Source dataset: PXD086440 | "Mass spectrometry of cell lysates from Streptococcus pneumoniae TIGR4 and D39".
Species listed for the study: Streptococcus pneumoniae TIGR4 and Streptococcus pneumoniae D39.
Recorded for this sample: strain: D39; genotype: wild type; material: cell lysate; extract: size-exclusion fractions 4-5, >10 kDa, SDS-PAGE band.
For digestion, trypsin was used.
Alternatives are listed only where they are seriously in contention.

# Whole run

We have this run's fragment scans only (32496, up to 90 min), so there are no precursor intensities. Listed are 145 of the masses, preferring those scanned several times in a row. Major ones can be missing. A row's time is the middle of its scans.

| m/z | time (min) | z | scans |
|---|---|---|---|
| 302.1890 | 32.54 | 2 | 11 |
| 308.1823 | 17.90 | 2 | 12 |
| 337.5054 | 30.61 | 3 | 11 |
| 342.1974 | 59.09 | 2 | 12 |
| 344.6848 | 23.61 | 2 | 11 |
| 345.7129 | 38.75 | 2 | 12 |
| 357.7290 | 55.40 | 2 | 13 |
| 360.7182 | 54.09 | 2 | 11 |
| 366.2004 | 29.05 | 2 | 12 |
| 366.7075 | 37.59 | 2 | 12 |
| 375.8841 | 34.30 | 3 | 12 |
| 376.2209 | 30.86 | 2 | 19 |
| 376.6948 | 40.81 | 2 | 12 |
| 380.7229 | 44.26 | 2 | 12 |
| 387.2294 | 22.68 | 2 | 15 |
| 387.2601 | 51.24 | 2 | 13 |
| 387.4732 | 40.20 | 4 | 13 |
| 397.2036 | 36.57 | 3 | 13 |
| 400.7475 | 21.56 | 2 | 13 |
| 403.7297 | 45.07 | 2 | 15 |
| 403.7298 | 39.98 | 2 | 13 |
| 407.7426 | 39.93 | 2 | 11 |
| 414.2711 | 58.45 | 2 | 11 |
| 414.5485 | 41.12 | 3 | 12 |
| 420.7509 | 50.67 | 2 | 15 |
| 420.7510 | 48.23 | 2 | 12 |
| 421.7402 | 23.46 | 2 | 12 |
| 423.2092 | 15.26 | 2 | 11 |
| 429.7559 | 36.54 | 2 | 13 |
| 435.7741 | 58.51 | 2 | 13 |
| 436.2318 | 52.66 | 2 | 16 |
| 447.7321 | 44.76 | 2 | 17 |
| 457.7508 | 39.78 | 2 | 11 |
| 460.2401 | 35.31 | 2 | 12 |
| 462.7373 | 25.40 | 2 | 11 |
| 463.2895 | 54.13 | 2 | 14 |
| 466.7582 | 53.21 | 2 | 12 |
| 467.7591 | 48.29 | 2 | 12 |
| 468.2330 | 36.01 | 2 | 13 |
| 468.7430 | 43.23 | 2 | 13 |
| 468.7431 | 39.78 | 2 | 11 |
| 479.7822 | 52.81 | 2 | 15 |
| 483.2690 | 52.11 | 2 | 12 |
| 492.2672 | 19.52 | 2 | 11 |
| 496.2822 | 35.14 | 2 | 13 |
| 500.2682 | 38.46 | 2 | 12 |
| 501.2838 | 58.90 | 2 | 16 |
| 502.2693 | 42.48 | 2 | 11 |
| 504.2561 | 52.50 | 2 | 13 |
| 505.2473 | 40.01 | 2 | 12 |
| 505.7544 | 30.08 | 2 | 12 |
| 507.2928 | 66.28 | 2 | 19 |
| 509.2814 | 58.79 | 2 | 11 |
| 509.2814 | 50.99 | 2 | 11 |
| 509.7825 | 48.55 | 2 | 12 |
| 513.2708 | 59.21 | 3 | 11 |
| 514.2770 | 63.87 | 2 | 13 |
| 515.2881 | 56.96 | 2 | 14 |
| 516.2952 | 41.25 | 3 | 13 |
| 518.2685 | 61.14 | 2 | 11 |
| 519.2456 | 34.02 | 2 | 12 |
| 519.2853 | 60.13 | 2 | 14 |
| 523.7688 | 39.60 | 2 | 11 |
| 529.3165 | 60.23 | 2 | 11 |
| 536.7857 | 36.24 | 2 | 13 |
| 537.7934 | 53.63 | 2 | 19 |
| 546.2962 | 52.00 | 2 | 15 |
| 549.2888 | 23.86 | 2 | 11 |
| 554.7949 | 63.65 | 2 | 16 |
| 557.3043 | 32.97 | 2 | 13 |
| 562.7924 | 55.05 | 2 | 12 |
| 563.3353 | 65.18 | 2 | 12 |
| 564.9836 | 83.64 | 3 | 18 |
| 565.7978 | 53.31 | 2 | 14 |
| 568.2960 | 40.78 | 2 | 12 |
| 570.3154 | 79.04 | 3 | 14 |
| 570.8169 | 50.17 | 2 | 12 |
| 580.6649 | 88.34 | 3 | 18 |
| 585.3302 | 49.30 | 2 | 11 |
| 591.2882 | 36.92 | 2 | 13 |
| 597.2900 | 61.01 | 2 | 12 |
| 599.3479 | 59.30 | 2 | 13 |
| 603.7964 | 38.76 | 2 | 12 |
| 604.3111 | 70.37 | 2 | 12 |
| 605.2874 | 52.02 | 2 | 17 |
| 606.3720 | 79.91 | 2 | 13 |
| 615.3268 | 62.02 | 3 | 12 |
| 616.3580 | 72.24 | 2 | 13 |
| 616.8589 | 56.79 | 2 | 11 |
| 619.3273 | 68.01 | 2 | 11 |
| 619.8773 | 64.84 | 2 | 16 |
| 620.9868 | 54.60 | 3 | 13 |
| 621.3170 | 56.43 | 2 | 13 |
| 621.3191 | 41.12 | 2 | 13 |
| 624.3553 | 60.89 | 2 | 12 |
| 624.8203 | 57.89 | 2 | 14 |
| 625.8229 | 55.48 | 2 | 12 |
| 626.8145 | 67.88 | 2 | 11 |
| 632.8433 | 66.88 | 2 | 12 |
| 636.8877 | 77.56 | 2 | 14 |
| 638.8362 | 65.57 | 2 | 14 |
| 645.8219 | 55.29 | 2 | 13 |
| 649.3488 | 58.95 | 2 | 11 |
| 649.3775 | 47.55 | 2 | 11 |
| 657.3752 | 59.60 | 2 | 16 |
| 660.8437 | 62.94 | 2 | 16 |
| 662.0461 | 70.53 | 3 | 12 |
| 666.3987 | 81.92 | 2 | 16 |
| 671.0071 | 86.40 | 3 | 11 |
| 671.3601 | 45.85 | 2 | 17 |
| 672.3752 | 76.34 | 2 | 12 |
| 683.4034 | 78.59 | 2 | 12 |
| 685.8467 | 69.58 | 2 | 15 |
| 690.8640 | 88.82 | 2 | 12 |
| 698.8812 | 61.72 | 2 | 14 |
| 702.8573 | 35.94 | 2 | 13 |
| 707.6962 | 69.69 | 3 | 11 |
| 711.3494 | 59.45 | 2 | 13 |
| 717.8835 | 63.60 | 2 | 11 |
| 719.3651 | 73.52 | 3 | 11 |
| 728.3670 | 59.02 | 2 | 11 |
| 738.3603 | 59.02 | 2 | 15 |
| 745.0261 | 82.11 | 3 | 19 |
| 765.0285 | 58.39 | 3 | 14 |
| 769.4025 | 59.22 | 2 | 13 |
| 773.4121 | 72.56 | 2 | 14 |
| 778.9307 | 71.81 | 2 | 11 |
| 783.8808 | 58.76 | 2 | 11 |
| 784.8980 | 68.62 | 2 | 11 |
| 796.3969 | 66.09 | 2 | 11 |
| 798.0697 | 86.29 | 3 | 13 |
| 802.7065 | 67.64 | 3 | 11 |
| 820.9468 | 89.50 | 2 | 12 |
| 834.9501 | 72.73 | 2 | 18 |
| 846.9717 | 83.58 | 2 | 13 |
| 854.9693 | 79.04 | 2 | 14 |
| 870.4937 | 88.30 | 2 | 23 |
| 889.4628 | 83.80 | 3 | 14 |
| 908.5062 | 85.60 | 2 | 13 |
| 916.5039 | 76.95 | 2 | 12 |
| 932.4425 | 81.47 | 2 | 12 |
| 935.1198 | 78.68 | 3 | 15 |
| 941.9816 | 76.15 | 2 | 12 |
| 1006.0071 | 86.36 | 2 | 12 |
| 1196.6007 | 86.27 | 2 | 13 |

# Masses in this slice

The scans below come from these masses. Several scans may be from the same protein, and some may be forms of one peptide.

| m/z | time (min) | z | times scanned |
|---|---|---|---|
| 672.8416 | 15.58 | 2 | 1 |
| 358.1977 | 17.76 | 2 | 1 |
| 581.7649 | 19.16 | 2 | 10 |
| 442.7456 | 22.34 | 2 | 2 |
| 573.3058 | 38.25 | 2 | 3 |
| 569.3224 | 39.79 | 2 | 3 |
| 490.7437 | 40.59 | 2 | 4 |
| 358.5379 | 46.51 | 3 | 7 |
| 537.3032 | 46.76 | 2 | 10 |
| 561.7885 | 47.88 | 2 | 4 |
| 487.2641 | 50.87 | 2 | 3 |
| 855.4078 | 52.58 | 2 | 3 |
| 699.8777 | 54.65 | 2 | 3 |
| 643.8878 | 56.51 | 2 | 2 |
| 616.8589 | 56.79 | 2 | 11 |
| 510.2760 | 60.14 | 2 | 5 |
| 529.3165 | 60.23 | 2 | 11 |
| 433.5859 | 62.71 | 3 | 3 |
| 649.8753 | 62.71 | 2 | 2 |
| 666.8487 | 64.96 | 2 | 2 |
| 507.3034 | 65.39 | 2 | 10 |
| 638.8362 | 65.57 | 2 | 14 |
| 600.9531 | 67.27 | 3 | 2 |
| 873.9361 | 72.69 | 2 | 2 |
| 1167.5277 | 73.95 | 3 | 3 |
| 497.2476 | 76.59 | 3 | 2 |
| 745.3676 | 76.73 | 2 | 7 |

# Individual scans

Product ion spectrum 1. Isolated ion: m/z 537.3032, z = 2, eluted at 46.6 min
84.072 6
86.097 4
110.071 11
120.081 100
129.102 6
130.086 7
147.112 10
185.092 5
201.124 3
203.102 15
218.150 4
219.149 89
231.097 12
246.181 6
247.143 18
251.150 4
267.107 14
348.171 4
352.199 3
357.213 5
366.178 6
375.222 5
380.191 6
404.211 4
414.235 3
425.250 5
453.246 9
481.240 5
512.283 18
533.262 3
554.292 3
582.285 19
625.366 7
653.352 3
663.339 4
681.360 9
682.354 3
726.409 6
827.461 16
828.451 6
Likeliest peptide: FVTTIHEVK (prob. 99%)
Peak annotations: y(1) at 147.112; y(2) at 246.181; y(3) at 375.222; y(4) at 512.283; y(5) at 625.366; y(6) at 726.409; y(7) at 827.461; y(7)++ at 414.235; b(2) at 247.143; y(1)-H2O at 129.102; y(1)-NH3 at 130.086; y(3)-H2O at 357.213; b(6)-H2O at 681.360; a(2) at 219.149; int(TT-H2O) at 185.092; int(VT) at 201.124; int(TT) at 203.102; int(IH) at 251.150; int(HE) at 267.107; int(TIH) at 352.199; int(HEV) at 366.178; int(IHE) at 380.191; int(TTIH) at 453.246; int(TIHE) at 481.240; imm(L/I) at 86.097; imm(H) at 110.071; imm(F) at 120.081

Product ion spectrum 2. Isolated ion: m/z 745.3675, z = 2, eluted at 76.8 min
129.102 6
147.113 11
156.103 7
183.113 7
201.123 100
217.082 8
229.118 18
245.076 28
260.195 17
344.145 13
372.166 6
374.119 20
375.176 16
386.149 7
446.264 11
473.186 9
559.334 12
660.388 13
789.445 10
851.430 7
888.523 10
Likeliest peptide: DIDEEVETLADLK (prob. 99%)
Peak annotations: y(1) at 147.113; y(2) at 260.195; y(4) at 446.264; y(5) at 559.334; y(6) at 660.388; y(7) at 789.445; b(2) at 229.118; b(3) at 344.145; b(4) at 473.186; y(1)-H2O at 129.102; a(2) at 201.123; int(DE-CO) at 217.082; int(DE) at 245.076; int(DEE) at 374.119

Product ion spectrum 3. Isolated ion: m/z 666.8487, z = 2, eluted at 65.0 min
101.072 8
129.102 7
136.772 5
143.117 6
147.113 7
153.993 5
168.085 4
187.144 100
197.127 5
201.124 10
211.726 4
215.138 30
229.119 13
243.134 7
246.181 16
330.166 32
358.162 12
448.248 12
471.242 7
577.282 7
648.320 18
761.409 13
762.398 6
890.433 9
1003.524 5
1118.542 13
Likeliest peptide: TLDLEIAESDVK (prob. 99%)
Peak annotations: y(1) at 147.113; y(2) at 246.181; y(4) at 448.248; y(5) at 577.282; y(6) at 648.320; y(7) at 761.409; y(8) at 890.433; y(9) at 1003.524; y(10) at 1118.542; b(2) at 215.138; b(3) at 330.166; y(1)-H2O at 129.102; b(2)-H2O at 197.127; a(2) at 187.144; int(LD-CO) at 201.124; int(LD) at 229.119; int(LE) at 243.134; int(DLE) at 358.162; int(LDLE) at 471.242

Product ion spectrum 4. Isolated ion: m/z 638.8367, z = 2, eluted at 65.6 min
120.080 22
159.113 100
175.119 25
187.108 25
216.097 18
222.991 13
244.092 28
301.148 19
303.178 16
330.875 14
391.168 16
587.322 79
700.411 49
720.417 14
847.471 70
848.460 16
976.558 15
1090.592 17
Likeliest peptide: SVNEFLGNLQR (prob. 99%)
Peak annotations: y(1) at 175.119; y(2) at 303.178; y(5) at 587.322; y(6) at 700.411; y(7) at 847.471; b(2) at 187.108; b(3) at 301.148; a(2) at 159.113; int(NE-CO) at 216.097; int(NE) at 244.092; imm(F) at 120.080

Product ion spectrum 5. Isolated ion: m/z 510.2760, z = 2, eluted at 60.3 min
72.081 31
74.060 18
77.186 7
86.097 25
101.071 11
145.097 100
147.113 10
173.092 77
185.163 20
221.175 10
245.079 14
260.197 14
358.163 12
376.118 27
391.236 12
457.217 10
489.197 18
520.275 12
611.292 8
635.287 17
Likeliest peptide: TAVIDEMIK (prob. 99%)
Peak annotations: y(1) at 147.113; y(2) at 260.197; y(3) at 391.236; y(4) at 520.275; b(2) at 173.092; a(1) at 74.060; a(2) at 145.097; int(DE) at 245.079; int(IDE) at 358.163; int(DEM) at 376.118; int(IDEM) at 489.197; imm(V) at 72.081; imm(L/I) at 86.097

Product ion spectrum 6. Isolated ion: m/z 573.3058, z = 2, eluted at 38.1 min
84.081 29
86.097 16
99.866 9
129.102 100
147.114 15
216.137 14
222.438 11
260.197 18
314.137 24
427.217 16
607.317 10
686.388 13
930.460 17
Likeliest peptide: SKDELPSEIK (prob. 90%)
Peak annotations: y(1) at 147.114; y(2) at 260.197; y(8) at 930.460; b(2) at 216.137; y(1)-H2O at 129.102; b(3)-NH3 at 314.137; int(ELPS) at 427.217; imm(K-NH3) at 84.081; imm(L/I) at 86.097

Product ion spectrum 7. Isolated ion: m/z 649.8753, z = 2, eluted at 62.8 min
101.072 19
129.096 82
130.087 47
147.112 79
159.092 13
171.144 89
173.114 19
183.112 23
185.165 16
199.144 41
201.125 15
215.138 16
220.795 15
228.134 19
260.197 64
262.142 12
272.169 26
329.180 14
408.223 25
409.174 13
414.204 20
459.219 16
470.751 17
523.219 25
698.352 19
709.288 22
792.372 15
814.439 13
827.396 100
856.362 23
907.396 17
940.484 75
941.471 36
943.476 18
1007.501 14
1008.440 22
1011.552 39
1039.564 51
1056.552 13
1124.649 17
Likeliest peptide: ERNNLAELVIK (prob. 98%)
Peak annotations: y(1) at 147.112; y(2) at 260.197; b(6) at 698.352; b(7) at 827.396; b(7)++ at 414.204; b(8) at 940.484; b(8)++ at 470.751; b(9) at 1039.564; y(1)-NH3 at 130.087; a(9) at 1011.552
Looks chimeric with: GAVTDFWNM[Oxidation]DK/2 at m/z 650.29, with b(3) at 228.134; y(2) at 262.142; b(4) at 329.180; y(3) at 409.174; y(4) at 523.219; y(6) at 856.362

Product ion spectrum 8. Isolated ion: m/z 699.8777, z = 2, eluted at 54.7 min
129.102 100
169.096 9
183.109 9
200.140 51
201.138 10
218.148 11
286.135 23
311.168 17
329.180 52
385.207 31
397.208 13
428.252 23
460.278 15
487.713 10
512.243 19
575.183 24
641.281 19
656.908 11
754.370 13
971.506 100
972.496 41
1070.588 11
Likeliest peptide: AKEVPALDDELAK (prob. 90%)
Peak annotations: y(2) at 218.148; y(4) at 460.278; y(9) at 971.506; y(10) at 1070.588; b(2) at 200.140; b(3) at 329.180; b(4) at 428.252; y(1)-H2O at 129.102; b(2)-NH3 at 183.109; b(3)-H2O at 311.168; int(PA) at 169.096; int(EVPA) at 397.208; int(PALDDE) at 641.281

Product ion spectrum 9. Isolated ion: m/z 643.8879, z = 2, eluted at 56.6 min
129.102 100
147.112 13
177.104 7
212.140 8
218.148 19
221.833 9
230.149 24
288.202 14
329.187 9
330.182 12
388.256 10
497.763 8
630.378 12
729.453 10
Likeliest peptide: TKTNLVIEAVAK (prob. 99%)
Peak annotations: y(1) at 147.112; y(2) at 218.148; y(4) at 388.256; y(6) at 630.378; y(7) at 729.453; b(2) at 230.149; y(1)-H2O at 129.102; b(2)-H2O at 212.140

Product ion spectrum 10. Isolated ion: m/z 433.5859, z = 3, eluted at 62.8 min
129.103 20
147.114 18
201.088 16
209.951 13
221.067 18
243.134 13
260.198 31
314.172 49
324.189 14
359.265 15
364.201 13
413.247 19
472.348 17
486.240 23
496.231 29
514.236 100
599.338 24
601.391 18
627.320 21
Likeliest peptide: ERNNLAELVIK (prob. 99%)
Peak annotations: y(1) at 147.114; y(2) at 260.198; y(3) at 359.265; y(4) at 472.348; y(5) at 601.391; b(4) at 514.236; b(5) at 627.320; y(1)-H2O at 129.103; b(4)-H2O at 496.231; a(4) at 486.240; int(AE) at 201.088; int(EL) at 243.134; int(LAE) at 314.172

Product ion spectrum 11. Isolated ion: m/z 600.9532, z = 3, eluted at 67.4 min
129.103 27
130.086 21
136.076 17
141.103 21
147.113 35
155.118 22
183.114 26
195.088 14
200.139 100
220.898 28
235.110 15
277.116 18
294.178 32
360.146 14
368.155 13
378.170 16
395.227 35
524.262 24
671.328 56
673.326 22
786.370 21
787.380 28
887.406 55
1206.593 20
Likeliest peptide: NLTEHGYVTDFETFK (prob. 99%)
Peak annotations: y(1) at 147.113; y(2) at 294.178; y(3) at 395.227; y(4) at 524.262; y(5) at 671.328; y(6) at 786.370; y(7) at 887.406; y(1)-NH3 at 130.086; a(2) at 200.139; int(HG) at 195.088; int(FE) at 277.116; int(TEH) at 368.155; imm(Y) at 136.076

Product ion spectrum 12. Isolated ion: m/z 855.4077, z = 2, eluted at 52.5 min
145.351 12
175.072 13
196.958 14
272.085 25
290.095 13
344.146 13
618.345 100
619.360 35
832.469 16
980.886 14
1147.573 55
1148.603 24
Likeliest peptide: SSDSSVGEETLPSSSLK (prob. 70%); or SSDSSVGEETLSSPSLK (prob. 20%)
Peak annotations for the leading candidate: y(6) at 618.345; y(8) at 832.469; y(11) at 1147.573; b(2) at 175.072; b(3) at 290.095; b(3)-H2O at 272.085

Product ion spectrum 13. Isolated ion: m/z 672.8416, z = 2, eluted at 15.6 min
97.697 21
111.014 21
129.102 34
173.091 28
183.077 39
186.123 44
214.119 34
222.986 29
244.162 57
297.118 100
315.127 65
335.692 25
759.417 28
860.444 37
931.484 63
Likeliest peptide: EANVATSDQGKPK (prob. 90%)
Peak annotations: y(2) at 244.162; y(8) at 860.444; y(9) at 931.484; b(3) at 315.127; y(1)-H2O at 129.102; b(2)-H2O at 183.077; b(3)-H2O at 297.118; a(2) at 173.091; int(GK) at 186.123; int(NV) at 214.119

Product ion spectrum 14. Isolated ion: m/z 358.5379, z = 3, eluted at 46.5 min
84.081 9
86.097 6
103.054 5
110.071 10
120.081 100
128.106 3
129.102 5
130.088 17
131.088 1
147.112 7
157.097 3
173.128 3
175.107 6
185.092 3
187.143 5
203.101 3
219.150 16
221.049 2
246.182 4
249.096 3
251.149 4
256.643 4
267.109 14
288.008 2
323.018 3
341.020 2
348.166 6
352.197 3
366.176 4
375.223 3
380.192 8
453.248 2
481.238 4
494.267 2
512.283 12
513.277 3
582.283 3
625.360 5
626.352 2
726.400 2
The same neutral mass as scan 1, in a different charge state and at about the same time. Shared peaks include that scan's y(1), y(2), y(3), y(4), y(5) and y(6).
Likeliest peptide: FVTTIHEVK (prob. 99%)
Peak annotations: y(1) at 147.112; y(2) at 246.182; y(3) at 375.223; y(4) at 512.283; y(4)++ at 256.643; y(5) at 625.360; y(6) at 726.400; y(1)-H2O at 129.102; y(1)-NH3 at 130.088; y(4)-H2O at 494.267; a(2) at 219.150; int(TT-CO) at 175.107; int(TT-H2O) at 185.092; int(TT) at 203.101; int(HE-H2O) at 249.096; int(IH) at 251.149; int(HE) at 267.109; int(HEV-H2O) at 348.166; int(TIH) at 352.197; int(HEV) at 366.176; int(IHE) at 380.192; int(TIHE) at 481.238; imm(K-NH3) at 84.081; imm(L/I) at 86.097; imm(H) at 110.071; imm(F) at 120.081

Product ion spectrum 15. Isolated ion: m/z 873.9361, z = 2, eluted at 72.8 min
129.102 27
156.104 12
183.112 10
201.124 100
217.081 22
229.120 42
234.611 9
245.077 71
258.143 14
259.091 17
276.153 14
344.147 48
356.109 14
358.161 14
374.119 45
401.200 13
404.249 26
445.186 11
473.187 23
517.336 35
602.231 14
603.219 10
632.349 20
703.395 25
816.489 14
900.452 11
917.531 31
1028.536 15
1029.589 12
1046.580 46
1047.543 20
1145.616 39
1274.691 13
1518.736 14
Compared with scan 2, the neutral mass is about 257.14 Da heavier. The peaks in common include scan 2's b(2), b(3) and b(4). Shifted by that mass: that scan's y(1) to 404.249 (y(3) here), y(2) to 517.336 (y(4) here), y(4) to 703.395 (y(6) here), y(5) to 816.489 (y(7) here), y(6) to 917.531 (y(8) here).
Likeliest peptide: DIDEEVETLADLKEK (prob. 99%)
Peak annotations: y(2) at 276.153; y(3) at 404.249; y(4) at 517.336; y(5) at 632.349; y(6) at 703.395; y(7) at 816.489; y(8) at 917.531; y(9) at 1046.580; y(11) at 1274.691; y(13) at 1518.736; b(2) at 229.120; b(3) at 344.147; b(4) at 473.187; b(5) at 602.231; y(1)-H2O at 129.102; y(2)-H2O at 258.143; a(2) at 201.124; int(DE-CO) at 217.081; int(DE) at 245.077; int(EE) at 259.091; int(DEE-H2O) at 356.109; int(IDE) at 358.161; int(DEE) at 374.119; int(TLAD) at 401.200

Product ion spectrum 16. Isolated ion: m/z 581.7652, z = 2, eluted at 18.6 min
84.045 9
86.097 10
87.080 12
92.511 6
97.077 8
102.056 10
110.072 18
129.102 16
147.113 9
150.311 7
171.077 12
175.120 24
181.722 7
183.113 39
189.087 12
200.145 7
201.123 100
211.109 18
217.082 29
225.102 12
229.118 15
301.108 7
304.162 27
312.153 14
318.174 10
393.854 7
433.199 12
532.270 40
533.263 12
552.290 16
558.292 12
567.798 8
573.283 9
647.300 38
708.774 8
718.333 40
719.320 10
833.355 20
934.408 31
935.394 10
Likeliest peptide: EVTDADVEER (prob. 99%)
Peak annotations: y(1) at 175.120; y(2) at 304.162; y(3) at 433.199; y(4) at 532.270; y(5) at 647.300; y(6) at 718.333; y(7) at 833.355; y(8) at 934.408; b(2) at 229.118; b(2)-H2O at 211.109; b(3)-H2O at 312.153; a(1) at 102.056; a(2) at 201.123; int(TD-CO) at 189.087; int(TD) at 217.082; imm(E-H2O) at 84.045

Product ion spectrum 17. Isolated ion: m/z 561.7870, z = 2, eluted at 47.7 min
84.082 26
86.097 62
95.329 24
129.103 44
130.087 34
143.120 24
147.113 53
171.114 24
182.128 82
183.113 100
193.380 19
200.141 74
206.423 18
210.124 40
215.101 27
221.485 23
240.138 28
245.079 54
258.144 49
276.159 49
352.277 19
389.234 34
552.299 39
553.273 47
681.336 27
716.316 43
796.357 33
Likeliest peptide: QVVDEYIEK (prob. 99%)
Peak annotations: y(1) at 147.113; y(2) at 276.159; y(3) at 389.234; y(4) at 552.299; y(5) at 681.336; y(6) at 796.357; y(1)-NH3 at 130.087; y(2)-H2O at 258.144; b(2)-H2O at 210.124; b(6)-H2O at 716.316; a(2) at 200.141; precursor-NH3++ at 553.273; int(VD) at 215.101; imm(L/I) at 86.097

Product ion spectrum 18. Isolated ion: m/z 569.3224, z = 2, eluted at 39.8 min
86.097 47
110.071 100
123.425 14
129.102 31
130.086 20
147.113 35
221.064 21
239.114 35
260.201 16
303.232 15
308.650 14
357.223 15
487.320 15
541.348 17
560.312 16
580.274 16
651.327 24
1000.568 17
Likeliest peptide: HTQNVALNIK (prob. 99%)
Peak annotations: y(1) at 147.113; y(2) at 260.201; y(4) at 487.320; y(9) at 1000.568; b(2) at 239.114; b(5) at 580.274; b(6) at 651.327; y(1)-H2O at 129.102; y(1)-NH3 at 130.086; precursor-H2O++ at 560.312; imm(L/I) at 86.097; imm(H) at 110.071

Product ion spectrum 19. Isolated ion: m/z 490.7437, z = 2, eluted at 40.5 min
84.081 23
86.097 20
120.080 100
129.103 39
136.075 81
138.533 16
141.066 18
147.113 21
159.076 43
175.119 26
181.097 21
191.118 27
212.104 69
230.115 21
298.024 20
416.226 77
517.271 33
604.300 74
Likeliest peptide: ASAFSTPSGR (prob. 99%)
Peak annotations: y(1) at 175.119; y(4) at 416.226; y(5) at 517.271; y(6) at 604.300; b(2) at 159.076; b(3) at 230.115; b(2)-H2O at 141.066; b(3)-H2O at 212.104; imm(F) at 120.080

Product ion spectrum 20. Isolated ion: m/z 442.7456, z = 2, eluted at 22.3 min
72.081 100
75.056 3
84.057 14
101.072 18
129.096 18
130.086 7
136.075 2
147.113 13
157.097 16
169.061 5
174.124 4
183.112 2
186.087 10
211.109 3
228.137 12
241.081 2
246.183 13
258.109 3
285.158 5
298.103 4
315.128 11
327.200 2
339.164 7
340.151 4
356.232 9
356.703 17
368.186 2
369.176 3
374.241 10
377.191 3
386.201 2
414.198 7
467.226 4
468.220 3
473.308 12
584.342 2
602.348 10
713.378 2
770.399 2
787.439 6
Likeliest peptide: INEGLNPK (prob. 90%)
Peak annotations: y(1) at 147.113; y(7)++ at 386.201; b(2) at 228.137; b(4) at 414.198; y(1)-NH3 at 130.086; y(7)-H2O++ at 377.191; b(2)-NH3 at 211.109; b(3)-H2O at 339.164; b(3)-NH3 at 340.151

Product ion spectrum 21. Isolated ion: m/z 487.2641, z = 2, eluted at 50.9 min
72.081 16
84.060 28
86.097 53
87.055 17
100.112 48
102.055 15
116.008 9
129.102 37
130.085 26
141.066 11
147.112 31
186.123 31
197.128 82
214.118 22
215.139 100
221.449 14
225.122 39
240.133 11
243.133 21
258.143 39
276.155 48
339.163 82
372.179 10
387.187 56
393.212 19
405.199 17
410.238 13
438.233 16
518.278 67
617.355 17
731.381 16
Likeliest peptide: ELNVLEEK (prob. 99%)
Peak annotations: y(1) at 147.112; y(2) at 276.155; y(3) at 405.199; y(4) at 518.278; y(5) at 617.355; y(6) at 731.381; b(2) at 243.133; y(1)-H2O at 129.102; y(1)-NH3 at 130.085; y(2)-H2O at 258.143; y(3)-H2O at 387.187; b(2)-H2O at 225.122; b(3)-H2O at 339.163; b(4)-H2O at 438.233; a(1) at 102.055; a(2) at 215.139; int(NV-CO) at 186.123; int(NV) at 214.118; imm(V) at 72.081; imm(L/I) at 86.097; imm(N) at 87.055

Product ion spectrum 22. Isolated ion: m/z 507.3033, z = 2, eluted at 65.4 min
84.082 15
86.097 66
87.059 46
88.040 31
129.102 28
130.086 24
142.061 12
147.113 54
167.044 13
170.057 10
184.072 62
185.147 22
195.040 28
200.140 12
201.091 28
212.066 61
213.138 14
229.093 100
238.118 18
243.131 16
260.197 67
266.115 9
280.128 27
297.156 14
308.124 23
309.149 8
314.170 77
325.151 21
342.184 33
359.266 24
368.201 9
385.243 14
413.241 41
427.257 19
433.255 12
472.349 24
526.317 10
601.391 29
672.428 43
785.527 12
Against scan 10, this peptide measures about 285.14 Da lighter. Shared peaks include that scan's y(1), y(2), y(3), y(4) and y(5). Moved by the same mass: scan 10's b(4) to 229.093 (b(2) here).
Likeliest peptide: NNLAELVIK (prob. 99%)
Peak annotations: y(1) at 147.113; y(2) at 260.197; y(3) at 359.266; y(4) at 472.349; y(5) at 601.391; y(6) at 672.428; b(2) at 229.093; y(1)-H2O at 129.102; y(1)-NH3 at 130.086; b(2)-NH3 at 212.066; b(3)-NH3 at 325.151; int(LAE) at 314.170; int(AELV) at 413.241; int(LAEL) at 427.257; imm(K-NH3) at 84.082; imm(L/I) at 86.097

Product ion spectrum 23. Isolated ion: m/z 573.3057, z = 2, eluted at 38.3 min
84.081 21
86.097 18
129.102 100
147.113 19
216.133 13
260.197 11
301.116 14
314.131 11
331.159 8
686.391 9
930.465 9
The same precursor as scan 6 and at about the same time. Recurring here: scan 6's b(2), y(1), y(2) and y(8).
Likeliest peptide: SKDELPSEIK (prob. 90%)
Peak annotations: y(1) at 147.113; y(2) at 260.197; y(8) at 930.465; b(2) at 216.133; b(3) at 331.159; y(1)-H2O at 129.102; b(3)-NH3 at 314.131; imm(K-NH3) at 84.081; imm(L/I) at 86.097

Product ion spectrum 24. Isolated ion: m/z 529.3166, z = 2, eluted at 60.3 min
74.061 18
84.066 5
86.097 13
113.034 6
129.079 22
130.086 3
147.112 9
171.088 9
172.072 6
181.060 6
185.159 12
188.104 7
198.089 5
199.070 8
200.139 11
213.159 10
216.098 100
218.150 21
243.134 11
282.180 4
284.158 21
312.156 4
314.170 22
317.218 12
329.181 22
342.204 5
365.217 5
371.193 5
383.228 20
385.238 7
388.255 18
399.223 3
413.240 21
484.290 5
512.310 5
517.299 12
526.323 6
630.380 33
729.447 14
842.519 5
Against scan 9, the neutral mass is about 229.14 Da lighter. Shared peaks include scan 9's y(1), y(2), y(4), y(6) and y(7).
Likeliest peptide: TNLVIEAVAK (prob. 99%)
Peak annotations: y(1) at 147.112; y(2) at 218.150; y(3) at 317.218; y(4) at 388.255; y(5) at 517.299; y(6) at 630.380; y(7) at 729.447; b(2) at 216.098; b(3) at 329.181; y(1)-NH3 at 130.086; y(2)-H2O at 200.139; b(2)-H2O at 198.089; b(2)-NH3 at 199.070; b(3)-NH3 at 312.156; a(1) at 74.061; a(2) at 188.104; int(LV) at 213.159; int(IE) at 243.134; int(IEA) at 314.170; int(VIE) at 342.204; int(EAVA) at 371.193; int(VIEA) at 413.240; imm(L/I) at 86.097

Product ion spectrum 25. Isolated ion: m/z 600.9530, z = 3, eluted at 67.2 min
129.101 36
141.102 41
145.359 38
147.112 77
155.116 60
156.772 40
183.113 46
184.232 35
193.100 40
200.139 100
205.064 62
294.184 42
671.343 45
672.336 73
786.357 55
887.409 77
The same precursor as scan 11 and at about the same time. Shared peaks include scan 11's y(1), y(2), y(5), y(6) and y(7).
Likeliest peptide: NLTEHGYVTDFETFK (prob. 90%)
Peak annotations: y(1) at 147.112; y(2) at 294.184; y(5) at 671.343; y(6) at 786.357; y(7) at 887.409; y(1)-H2O at 129.101; a(2) at 200.139

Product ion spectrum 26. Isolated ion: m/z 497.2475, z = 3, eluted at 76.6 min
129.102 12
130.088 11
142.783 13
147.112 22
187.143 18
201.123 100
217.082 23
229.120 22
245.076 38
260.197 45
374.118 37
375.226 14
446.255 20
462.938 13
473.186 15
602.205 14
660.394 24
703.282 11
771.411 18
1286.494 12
Same neutral mass as scan 2, in a different charge state and at about the same time. Recurring here: scan 2's b(2), b(4), y(1), y(2), y(4) and y(6).
Likeliest peptide: DIDEEVETLADLK (prob. 99%)
Peak annotations: y(1) at 147.112; y(2) at 260.197; y(3) at 375.226; y(4) at 446.255; y(6) at 660.394; b(2) at 229.120; b(4) at 473.186; y(1)-H2O at 129.102; y(1)-NH3 at 130.088; y(7)-H2O at 771.411; a(2) at 201.123; int(DE-CO) at 217.082; int(DE) at 245.076; int(DEE) at 374.118

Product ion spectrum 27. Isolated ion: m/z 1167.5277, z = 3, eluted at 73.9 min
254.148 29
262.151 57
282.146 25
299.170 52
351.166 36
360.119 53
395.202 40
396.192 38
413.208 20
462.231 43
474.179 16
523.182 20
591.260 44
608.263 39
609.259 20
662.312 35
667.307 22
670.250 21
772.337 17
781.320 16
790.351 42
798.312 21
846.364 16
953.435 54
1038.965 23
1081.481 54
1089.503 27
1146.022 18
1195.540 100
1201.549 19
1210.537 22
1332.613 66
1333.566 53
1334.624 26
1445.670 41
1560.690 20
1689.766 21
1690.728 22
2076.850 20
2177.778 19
Likeliest peptide: QGINPDM[Oxidation]YFQITGTTQEDLHNQYQAEAESR (prob. 99%)
Peak annotations: y(2) at 262.151; y(4) at 462.231; y(6) at 662.312; y(8) at 953.435; y(9) at 1081.481; y(10) at 1195.540; y(11) at 1332.613; y(12) at 1445.670; y(13) at 1560.690; y(14) at 1689.766; y(18)++ at 1038.965; y(19)++ at 1089.503; y(20)++ at 1146.022; b(3) at 299.170; b(4) at 413.208; b(7) at 772.337; b(10) at 1210.537; b(3)-NH3 at 282.146; b(4)-H2O at 395.202; b(4)-NH3 at 396.192; b(6)-NH3 at 608.263; b(21)-H2O++ at 1201.549; int(PDM[Oxidation]YFQ) at 798.312

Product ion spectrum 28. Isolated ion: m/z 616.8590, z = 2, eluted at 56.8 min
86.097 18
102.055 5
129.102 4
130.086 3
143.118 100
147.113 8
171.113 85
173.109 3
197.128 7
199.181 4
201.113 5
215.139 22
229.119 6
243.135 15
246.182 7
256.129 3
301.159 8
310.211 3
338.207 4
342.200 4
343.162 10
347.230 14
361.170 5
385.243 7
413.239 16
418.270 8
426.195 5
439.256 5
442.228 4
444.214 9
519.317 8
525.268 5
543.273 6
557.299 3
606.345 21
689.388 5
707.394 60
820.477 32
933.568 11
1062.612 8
Likeliest peptide: AVELITSTATVK (prob. 99%)
Peak annotations: y(1) at 147.113; y(2) at 246.182; y(3) at 347.230; y(4) at 418.270; y(5) at 519.317; y(6) at 606.345; y(7) at 707.394; y(8) at 820.477; y(9) at 933.568; y(10) at 1062.612; b(2) at 171.113; b(4) at 413.239; y(1)-H2O at 129.102; y(1)-NH3 at 130.086; y(7)-H2O at 689.388; a(2) at 143.118; a(4) at 385.243; int(IT-H2O) at 197.128; int(IT) at 215.139; int(VE) at 229.119; int(EL) at 243.135; int(VEL) at 342.200; int(TSTA) at 361.170; imm(L/I) at 86.097; imm(E) at 102.055

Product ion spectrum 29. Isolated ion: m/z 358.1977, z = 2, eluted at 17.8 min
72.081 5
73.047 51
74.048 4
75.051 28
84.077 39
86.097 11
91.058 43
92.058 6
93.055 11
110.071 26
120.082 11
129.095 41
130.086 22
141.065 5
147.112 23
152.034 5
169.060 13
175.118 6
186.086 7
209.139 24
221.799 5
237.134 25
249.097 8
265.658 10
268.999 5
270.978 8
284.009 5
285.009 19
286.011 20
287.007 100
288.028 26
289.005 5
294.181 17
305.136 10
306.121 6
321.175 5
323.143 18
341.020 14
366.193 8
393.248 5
Likeliest peptide: none found

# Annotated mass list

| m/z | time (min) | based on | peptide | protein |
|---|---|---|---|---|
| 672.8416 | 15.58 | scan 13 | EANVATSDQGKPK | cbpA |
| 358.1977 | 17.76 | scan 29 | not assigned | - |
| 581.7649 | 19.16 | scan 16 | EVTDADVEER | tig |
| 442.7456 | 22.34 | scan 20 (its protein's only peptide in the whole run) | INEGLNPK | mraY (rests on one peptide) |
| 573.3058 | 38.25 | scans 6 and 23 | SKDELPSEIK | cbpA |
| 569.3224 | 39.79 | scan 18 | HTQNVALNIK | cbpA |
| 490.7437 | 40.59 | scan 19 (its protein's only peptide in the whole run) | ASAFSTPSGR | a variant or close relative of yidC1 (rests on one peptide) |
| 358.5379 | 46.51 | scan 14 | FVTTIHEVK | tig |
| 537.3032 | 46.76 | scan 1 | FVTTIHEVK | tig |
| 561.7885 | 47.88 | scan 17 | QVVDEYIEK | cbpA |
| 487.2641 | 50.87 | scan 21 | ELNVLEEK | cbpA |
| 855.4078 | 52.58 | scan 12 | SSDSSVGEETLPSSSLK (uncertain) | cbpA, if the peptide is right |
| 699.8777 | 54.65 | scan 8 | AKEVPALDDELAK | tig |
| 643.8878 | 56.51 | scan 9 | TKTNLVIEAVAK | tig |
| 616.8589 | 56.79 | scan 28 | AVELITSTATVK | tig |
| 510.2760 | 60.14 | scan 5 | TAVIDEMIK | PTS system, fructose specific IIABC components (A0A0H2ZN94) |
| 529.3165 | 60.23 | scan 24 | TNLVIEAVAK | tig |
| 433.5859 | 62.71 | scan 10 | ERNNLAELVIK | tig |
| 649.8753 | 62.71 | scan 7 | ERNNLAELVIK | tig |
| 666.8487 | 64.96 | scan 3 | TLDLEIAESDVK | cbpA |
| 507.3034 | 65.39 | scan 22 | NNLAELVIK | tig |
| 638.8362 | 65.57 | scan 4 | SVNEFLGNLQR | tig |
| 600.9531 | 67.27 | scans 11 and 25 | NLTEHGYVTDFETFK | PTS system, fructose specific IIABC components (A0A0H2ZN94) |
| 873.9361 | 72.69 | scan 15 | DIDEEVETLADLKEK | tig |
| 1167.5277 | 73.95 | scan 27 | QGINPDM[Oxidation]YFQITGTTQEDLHNQYQAEAESR | tig |
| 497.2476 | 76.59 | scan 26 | DIDEEVETLADLK | tig |
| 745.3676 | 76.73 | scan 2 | DIDEEVETLADLK | tig |

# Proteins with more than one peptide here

- Scans 1, 2, 4, 7, 8, 9, 10, 14, 15, 16, 22, 24, 26, 27 and 28: 12 peptides of Trigger factor (tig, Q04M73). These scans cover residues 133-142, 146-156, 235-271, 317-369 and 416-427 of its 427 residues.
- Scans 3, 6, 13, 17, 18, 21 and 23: 6 peptides of Choline binding protein A (cbpA, A0A0H2ZLS0). These scans cover residues 63-71, 83-92, 103-120, 247-259 and 335-346 of its 701 residues. Scan 12 may belong here too.
- Scans 5, 11 and 25: 2 peptides of PTS system, fructose specific IIABC components (SPD_0773, A0A0H2ZN94). These scans cover residues 22-45 of its 650 residues.